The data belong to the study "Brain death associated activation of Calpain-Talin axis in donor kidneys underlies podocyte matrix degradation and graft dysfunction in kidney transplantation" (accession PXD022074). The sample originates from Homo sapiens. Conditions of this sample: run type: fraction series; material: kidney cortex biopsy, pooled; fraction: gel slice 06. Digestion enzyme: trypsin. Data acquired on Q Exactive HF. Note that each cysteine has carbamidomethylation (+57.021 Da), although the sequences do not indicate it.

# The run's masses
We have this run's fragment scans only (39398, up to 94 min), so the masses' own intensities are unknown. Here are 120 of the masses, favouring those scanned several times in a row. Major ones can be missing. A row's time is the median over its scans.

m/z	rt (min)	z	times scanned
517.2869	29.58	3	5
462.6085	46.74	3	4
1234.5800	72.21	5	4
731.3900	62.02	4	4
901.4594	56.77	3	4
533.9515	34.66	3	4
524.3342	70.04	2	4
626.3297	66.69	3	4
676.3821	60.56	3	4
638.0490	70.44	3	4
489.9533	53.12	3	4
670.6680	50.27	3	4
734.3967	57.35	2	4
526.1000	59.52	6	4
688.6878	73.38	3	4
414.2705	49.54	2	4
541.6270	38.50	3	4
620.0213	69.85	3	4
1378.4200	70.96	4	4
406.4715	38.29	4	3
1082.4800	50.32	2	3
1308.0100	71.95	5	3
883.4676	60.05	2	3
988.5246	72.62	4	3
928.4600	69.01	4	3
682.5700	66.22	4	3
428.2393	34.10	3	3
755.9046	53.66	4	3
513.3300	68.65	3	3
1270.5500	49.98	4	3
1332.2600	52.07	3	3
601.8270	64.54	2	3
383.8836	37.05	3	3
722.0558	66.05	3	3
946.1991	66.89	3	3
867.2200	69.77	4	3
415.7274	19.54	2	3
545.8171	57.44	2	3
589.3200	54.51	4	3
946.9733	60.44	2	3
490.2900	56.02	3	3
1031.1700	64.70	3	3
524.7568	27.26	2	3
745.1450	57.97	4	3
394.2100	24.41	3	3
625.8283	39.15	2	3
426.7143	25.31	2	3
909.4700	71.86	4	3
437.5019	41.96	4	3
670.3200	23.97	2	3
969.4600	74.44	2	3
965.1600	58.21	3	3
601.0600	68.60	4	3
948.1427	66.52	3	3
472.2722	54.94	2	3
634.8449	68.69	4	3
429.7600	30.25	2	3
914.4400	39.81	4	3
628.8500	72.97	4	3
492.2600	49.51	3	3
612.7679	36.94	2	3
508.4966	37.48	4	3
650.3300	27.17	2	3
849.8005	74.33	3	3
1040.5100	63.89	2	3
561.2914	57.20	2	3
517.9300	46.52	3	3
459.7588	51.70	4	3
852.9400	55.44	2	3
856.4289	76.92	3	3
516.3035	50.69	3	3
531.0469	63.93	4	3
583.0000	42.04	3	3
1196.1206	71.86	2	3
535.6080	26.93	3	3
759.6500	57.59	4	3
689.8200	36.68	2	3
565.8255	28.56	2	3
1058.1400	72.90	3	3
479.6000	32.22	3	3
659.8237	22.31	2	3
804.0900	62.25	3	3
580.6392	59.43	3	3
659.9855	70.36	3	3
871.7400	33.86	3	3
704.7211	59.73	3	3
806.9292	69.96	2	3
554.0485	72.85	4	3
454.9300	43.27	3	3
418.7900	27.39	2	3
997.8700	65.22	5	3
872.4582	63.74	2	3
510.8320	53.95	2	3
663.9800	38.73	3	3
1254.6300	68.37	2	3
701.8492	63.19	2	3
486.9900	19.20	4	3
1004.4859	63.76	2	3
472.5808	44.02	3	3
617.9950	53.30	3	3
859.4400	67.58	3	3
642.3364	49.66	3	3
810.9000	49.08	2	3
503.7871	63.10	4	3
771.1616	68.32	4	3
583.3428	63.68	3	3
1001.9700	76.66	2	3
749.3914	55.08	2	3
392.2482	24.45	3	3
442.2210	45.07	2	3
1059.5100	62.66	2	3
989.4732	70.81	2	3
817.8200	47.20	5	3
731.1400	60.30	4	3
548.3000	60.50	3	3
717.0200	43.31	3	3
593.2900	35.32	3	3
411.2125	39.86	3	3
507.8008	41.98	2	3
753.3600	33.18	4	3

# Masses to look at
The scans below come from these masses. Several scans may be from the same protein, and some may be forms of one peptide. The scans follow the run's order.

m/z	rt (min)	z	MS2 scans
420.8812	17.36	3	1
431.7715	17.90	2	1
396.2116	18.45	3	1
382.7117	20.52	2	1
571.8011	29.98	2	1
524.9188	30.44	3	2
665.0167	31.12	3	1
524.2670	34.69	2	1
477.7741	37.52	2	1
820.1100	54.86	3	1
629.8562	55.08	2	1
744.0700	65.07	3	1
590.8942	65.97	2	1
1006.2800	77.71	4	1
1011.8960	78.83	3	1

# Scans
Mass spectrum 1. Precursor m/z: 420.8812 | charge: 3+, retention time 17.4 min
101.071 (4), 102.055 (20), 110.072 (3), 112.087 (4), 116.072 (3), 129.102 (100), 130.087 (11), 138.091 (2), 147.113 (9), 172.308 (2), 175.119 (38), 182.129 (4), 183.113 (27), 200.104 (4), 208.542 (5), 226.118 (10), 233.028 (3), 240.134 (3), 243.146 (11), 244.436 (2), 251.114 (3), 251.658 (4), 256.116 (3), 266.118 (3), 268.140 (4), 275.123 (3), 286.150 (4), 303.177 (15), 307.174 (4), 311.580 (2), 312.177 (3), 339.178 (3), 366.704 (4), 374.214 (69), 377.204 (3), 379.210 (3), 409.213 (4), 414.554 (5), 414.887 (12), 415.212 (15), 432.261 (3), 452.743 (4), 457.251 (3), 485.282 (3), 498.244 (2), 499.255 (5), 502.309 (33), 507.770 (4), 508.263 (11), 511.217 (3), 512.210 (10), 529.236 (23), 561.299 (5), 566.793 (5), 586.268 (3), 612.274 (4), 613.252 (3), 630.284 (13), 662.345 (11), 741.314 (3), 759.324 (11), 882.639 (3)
Interpretation: QREDTEKAQR
Confidence: 0.99
Matched peaks:
mz,ion
175.119,y1
303.177,y2
374.214,y3
502.309,y4
251.658,y4 2+
366.704,y6 2+
566.793,y9 2+
529.236,b4
630.284,b5
759.324,b6
286.150,y2-NH3
485.282,y4-NH3
243.146,y4-NH3 2+
307.174,y5-H2O 2+
268.140,b2-NH3
512.210,b4-NH3
256.116,b4-H2O 2+
612.274,b5-H2O
613.252,b5-NH3
741.314,b6-H2O
101.071,a1
200.104,internal AQ
102.055,imm E
112.087,imm R-NH3

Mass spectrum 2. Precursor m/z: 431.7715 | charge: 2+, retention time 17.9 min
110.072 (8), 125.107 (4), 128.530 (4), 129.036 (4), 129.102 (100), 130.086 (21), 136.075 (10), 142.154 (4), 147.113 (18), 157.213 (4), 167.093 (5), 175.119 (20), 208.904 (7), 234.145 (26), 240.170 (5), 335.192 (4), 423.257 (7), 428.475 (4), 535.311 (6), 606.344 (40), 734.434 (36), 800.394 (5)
Interpretation: KKASLTSK
Confidence: 0.99
Matched peaks:
mz,ion
147.113,y1
234.145,y2
335.192,y3
535.311,y5
606.344,y6
734.434,y7
129.102,y1-H2O
130.086,y1-NH3
240.170,b2-NH3
423.257,prec-NH3 2+

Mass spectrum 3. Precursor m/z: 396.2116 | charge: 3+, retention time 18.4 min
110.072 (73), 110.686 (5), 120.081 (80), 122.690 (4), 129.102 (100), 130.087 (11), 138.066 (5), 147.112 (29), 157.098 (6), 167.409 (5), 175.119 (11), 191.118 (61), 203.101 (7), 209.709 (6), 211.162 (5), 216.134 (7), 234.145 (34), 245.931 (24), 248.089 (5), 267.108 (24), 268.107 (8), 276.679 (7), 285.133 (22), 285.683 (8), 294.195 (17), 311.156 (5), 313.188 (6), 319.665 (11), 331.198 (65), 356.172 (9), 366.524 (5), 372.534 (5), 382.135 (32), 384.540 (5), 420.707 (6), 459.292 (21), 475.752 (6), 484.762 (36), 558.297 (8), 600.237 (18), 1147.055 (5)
Interpretation: AFHEDKKPSK
Confidence: 0.99
Matched peaks:
mz,ion
147.112,y1
234.145,y2
331.198,y3
459.292,y4
294.195,y5 2+
484.762,y8 2+
558.297,y9 2+
372.534,y9 3+
356.172,b3
600.237,b5
129.102,y1-H2O
130.087,y1-NH3
216.134,y2-H2O
313.188,y3-H2O
157.098,y3-H2O 2+
285.683,y5-NH3 2+
475.752,y8-H2O 2+
191.118,a2
267.108,internal HE
285.133,internal FH
382.135,internal HED
110.072,imm H
120.081,imm F

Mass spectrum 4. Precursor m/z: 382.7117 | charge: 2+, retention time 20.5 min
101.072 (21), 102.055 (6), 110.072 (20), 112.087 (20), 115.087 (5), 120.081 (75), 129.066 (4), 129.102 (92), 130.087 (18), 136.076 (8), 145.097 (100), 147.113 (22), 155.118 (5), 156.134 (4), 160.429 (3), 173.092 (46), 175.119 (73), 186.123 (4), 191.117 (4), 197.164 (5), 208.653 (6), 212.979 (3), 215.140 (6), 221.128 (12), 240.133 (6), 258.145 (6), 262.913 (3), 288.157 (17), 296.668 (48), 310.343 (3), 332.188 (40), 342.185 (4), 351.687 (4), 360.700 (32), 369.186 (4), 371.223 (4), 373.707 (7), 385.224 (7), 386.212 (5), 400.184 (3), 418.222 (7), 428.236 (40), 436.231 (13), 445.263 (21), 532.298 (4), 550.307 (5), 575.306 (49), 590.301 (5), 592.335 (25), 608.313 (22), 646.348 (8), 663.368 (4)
Interpretation: TAFGGRR
Confidence: 0.90
Matched peaks:
mz,ion
175.119,y1
445.263,y4
592.335,y5
296.668,y5 2+
663.368,y6
332.188,y6 2+
173.092,b2
590.301,b6
428.236,y4-NH3
575.306,y5-NH3
288.157,y5-NH3 2+
646.348,y6-NH3
145.097,a2
373.707,prec-H2O 2+
418.222,internal FGGR
112.087,imm R-NH3
120.081,imm F

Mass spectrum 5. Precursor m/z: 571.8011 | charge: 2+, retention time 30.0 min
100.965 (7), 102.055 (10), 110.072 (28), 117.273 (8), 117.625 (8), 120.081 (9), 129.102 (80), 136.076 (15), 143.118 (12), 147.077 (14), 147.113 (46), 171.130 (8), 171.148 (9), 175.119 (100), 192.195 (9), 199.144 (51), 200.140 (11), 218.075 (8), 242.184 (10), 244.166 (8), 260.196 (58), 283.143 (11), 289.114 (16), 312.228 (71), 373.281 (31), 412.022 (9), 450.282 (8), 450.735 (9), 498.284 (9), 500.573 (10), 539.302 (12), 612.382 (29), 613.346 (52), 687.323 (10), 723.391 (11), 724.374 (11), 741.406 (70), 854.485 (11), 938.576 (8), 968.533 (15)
Interpretation: SSNLQYFKR
Confidence: 0.99
Matched peaks:
mz,ion
175.119,y1
450.282,y3
613.346,y4
741.406,y5
854.485,y6
968.533,y7
289.114,b3
724.374,y5-NH3
147.077,a2
120.081,imm F
136.076,imm Y

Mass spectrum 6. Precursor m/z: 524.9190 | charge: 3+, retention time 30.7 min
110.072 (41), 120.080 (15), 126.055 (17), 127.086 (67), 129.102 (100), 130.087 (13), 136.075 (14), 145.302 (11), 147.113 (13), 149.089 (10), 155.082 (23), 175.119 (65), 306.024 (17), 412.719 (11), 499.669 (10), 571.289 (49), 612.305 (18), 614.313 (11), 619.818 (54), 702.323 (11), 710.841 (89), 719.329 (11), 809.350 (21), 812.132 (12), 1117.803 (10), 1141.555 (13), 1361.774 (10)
Interpretation: no confident match

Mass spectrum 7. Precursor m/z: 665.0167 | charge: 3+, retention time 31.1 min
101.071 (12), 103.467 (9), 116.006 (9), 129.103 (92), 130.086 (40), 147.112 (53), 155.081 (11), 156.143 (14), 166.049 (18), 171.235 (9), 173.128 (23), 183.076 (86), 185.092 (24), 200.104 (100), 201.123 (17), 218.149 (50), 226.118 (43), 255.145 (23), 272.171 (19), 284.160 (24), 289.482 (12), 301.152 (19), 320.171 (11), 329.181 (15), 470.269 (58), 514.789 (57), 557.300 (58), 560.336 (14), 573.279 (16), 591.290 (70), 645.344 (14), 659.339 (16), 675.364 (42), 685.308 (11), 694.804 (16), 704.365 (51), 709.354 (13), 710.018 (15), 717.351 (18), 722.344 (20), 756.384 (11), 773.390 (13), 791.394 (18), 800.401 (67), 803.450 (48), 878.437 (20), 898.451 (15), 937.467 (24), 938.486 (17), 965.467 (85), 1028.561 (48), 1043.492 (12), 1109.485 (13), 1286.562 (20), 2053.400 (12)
Interpretation: RYPSSISSSPQKDLTQAK
Confidence: 0.99
Matched peaks:
mz,ion
147.112,y1
218.149,y2
560.336,y5
675.364,y6
803.450,y7
1028.561,y9
514.789,y9 2+
645.344,y12 2+
320.171,b2
591.290,b5
704.365,b6
791.394,b7
878.437,b8
965.467,b9
717.351,b13 2+
129.103,y1-H2O
130.086,y1-NH3
201.123,y2-NH3
329.181,y3-NH3
573.279,b5-H2O
773.390,b7-H2O
937.467,a9
659.339,prec-NH3 3+
185.092,internal PS
200.104,internal QA
226.118,internal PQ
301.152,internal TQA
101.071,imm Q

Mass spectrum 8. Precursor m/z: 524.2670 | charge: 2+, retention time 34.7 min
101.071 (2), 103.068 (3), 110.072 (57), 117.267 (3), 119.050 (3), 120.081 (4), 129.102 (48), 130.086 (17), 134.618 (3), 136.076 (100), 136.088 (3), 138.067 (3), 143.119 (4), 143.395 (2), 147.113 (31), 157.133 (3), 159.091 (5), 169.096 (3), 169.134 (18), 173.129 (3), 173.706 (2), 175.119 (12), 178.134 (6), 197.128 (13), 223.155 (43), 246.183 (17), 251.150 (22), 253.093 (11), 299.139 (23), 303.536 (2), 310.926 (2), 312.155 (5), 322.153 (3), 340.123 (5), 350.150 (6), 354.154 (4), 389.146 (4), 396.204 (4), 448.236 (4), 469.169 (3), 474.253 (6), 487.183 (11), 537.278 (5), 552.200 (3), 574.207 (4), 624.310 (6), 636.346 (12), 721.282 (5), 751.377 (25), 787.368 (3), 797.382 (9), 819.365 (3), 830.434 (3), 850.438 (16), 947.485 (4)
Interpretation: HIYWSDVK
Confidence: 0.95
Matched peaks:
mz,ion
147.113,y1
246.183,y2
448.236,y4
797.382,y6
251.150,b2
129.102,y1-H2O
130.086,y1-NH3
396.204,b3-H2O
223.155,a2
322.153,internal YW-CO
350.150,internal YW
389.146,internal WSD
110.072,imm H
136.076,imm Y
159.091,imm W
Likely interfering peptide: VPVDVAYQR, 2+, precursor 523.79. Ions: y1 175.119, b2 197.128, y4 537.278, y5 636.346, y6 751.377, y7 850.438

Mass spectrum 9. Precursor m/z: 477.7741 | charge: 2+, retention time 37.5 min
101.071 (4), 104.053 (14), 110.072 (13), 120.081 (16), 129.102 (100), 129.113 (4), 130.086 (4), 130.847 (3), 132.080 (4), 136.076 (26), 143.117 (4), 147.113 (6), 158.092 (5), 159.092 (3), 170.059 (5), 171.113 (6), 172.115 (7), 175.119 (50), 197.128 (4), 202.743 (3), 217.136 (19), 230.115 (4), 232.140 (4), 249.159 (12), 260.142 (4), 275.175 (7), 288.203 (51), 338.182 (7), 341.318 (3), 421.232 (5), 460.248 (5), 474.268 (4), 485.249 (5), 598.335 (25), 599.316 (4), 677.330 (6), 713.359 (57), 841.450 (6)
Interpretation: LKDLFYR
Confidence: 0.99
Matched peaks:
mz,ion
175.119,y1
338.182,y2
485.249,y3
598.335,y4
713.359,y5
841.450,y6
421.232,y6 2+
158.092,y1-NH3
120.081,imm F
129.113,imm R
136.076,imm Y

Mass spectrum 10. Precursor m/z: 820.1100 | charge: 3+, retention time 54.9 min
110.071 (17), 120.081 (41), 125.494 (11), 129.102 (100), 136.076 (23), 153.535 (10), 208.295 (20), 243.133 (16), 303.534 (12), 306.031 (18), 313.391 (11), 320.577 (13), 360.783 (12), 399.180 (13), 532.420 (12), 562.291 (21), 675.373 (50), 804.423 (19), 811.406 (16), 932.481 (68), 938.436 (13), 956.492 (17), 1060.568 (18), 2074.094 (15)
Interpretation: KTQEQLEVLESLKQELATSQR
Confidence: 0.90
Matched peaks:
mz,ion
562.291,y5
675.373,y6
804.423,y7
932.481,y8
1060.568,y9
956.492,b8

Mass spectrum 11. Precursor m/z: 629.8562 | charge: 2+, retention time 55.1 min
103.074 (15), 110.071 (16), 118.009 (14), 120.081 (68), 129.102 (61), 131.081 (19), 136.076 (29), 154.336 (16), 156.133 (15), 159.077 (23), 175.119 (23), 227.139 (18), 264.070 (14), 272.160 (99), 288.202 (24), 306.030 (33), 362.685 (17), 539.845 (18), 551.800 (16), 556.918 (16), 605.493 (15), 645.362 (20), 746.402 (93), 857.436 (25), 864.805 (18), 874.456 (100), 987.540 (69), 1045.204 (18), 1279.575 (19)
Interpretation: SALLQTVEELR
Confidence: 0.99
Matched peaks:
mz,ion
175.119,y1
288.202,y2
645.362,y5
746.402,y6
874.456,y7
987.540,y8
159.077,b2
272.160,b3
857.436,y7-NH3
131.081,a2

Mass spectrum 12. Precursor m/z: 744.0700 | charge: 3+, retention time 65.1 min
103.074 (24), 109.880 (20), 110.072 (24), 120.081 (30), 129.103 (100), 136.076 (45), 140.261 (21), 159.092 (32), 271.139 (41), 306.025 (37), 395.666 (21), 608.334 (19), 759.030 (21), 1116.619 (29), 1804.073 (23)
Interpretation: GVNLQEFLNVTSVHLFKER
Confidence: 0.60
Matched peaks:
mz,ion
1116.619,y9
271.139,b3
129.103,a2
110.072,imm H
120.081,imm F

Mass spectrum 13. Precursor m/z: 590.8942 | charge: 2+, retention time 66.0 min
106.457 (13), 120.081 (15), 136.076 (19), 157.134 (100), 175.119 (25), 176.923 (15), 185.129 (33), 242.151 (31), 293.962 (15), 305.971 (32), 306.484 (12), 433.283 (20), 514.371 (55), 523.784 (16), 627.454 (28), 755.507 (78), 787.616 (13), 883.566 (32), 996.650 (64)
Interpretation: AILQQILLLR
Confidence: 0.99
Matched peaks:
mz,ion
175.119,y1
514.371,y4
627.454,y5
755.507,y6
883.566,y7
996.650,y8
185.129,b2
157.134,a2
242.151,internal LQ

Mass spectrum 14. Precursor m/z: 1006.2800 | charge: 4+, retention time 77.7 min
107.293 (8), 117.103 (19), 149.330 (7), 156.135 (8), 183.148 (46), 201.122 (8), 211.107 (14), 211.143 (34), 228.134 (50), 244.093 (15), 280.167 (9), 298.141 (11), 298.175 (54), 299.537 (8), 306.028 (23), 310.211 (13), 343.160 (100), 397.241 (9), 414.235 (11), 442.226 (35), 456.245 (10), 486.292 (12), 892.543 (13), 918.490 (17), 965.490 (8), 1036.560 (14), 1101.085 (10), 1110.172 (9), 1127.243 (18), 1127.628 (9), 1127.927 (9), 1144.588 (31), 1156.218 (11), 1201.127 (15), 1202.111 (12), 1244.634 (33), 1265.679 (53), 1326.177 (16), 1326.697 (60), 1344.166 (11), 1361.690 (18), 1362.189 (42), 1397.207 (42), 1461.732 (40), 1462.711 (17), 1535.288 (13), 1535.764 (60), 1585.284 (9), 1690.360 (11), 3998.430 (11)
Interpretation: VQDVISPIVFEAAYSLSEHVTGEEERELPPLTPVLR isolated at M+2
Confidence: 0.90
Matched peaks:
mz,ion
892.543,y8
918.490,y16 2+
1036.560,y18 2+
1101.085,y19 2+
1144.588,y20 2+
1201.127,y21 2+
1244.634,y22 2+
1326.177,y23 2+
1361.690,y24 2+
1397.207,y25 2+
1461.732,y26 2+
1535.288,y27 2+
228.134,b2
343.160,b3
442.226,b4
211.107,b2-NH3
414.235,a4
183.148,internal PI-CO
201.122,internal IS
211.143,internal PI
244.093,internal QD
298.175,internal ISP
310.211,internal PIV
397.241,internal VISP
456.245,internal QDVI
1362.189,y24 2+ M+1

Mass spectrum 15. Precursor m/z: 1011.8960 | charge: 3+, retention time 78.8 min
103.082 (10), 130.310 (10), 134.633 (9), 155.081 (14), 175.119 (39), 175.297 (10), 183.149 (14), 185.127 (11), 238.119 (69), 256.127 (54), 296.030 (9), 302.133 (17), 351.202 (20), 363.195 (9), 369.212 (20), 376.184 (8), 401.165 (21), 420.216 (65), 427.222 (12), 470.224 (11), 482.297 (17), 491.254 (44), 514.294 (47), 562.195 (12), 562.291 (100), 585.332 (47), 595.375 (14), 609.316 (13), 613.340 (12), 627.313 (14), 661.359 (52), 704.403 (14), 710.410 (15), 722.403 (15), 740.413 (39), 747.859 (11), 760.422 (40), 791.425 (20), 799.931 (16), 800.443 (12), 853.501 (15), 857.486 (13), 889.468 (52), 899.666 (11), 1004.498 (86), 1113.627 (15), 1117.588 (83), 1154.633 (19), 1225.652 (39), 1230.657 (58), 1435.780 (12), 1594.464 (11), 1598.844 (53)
Interpretation: LPDLTTVISVDAPLPGTLLLDEVVAAGSTR
Confidence: 0.99
Matched peaks:
mz,ion
175.119,y1
363.195,y3
420.216,y4
491.254,y5
562.291,y6
661.359,y7
760.422,y8
889.468,y9
1004.498,y10
1117.588,y11
1230.657,y12
1598.844,y16
799.931,y16 2+
740.413,b7
853.501,b8
1154.633,b11
1225.652,b12
1435.780,b14
791.425,y16-NH3 2+
722.403,b7-H2O
183.149,a2
155.081,internal PG
238.119,internal PGT-H2O
256.127,internal PGT
302.133,internal SVD
369.212,internal LPGT
482.297,internal PGTLL
595.375,internal PGTLLL

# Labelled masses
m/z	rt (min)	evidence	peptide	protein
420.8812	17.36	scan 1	QREDTEKAQR	HIP1
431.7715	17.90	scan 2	KKASLTSK	UBAP2L
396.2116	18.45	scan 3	AFHEDKKPSK	PALM2AKAP2
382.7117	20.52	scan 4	TAFGGRR	F13A1
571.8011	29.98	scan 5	SSNLQYFKR	HIP1
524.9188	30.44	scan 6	unknown	-
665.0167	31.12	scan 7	RYPSSISSSPQKDLTQAK	UBAP2L
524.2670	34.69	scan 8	HIYWSDVK	LRP2
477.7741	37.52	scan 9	LKDLFYR	HIP1
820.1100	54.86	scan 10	KTQEQLEVLESLKQELATSQR	HIP1
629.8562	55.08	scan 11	SALLQTVEELR	TBC1D1
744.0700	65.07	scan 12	GVNLQEFLNVTSVHLFKER (uncertain)	F13A1, if the peptide is right
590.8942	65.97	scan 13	AILQQILLLR	TBC1D1
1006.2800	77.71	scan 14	VQDVISPIVFEAAYSLSEHVTGEEERELPPLTPVLR isolated at M+2	ITGA9
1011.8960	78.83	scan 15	LPDLTTVISVDAPLPGTLLLDEVVAAGSTR	ACSF2

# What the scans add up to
- Scans 1, 5, 9 and 10: 4 peptides of Huntingtin-interacting protein 1 (HIP1, O00291). These scans cover residues 269-284, 443-452 and 527-547 of its 1037 residues.
- Scans 2 and 7: 2 peptides of Ubiquitin-associated protein 2-like (UBAP2L, Q14157). These scans cover residues 490-497 and 601-618 of its 1087 residues.
- Scans 11 and 13: 2 peptides of TBC1 domain family member 1 (TBC1D1, Q86TI0). These scans cover residues 727-736 and 1137-1147 of its 1168 residues.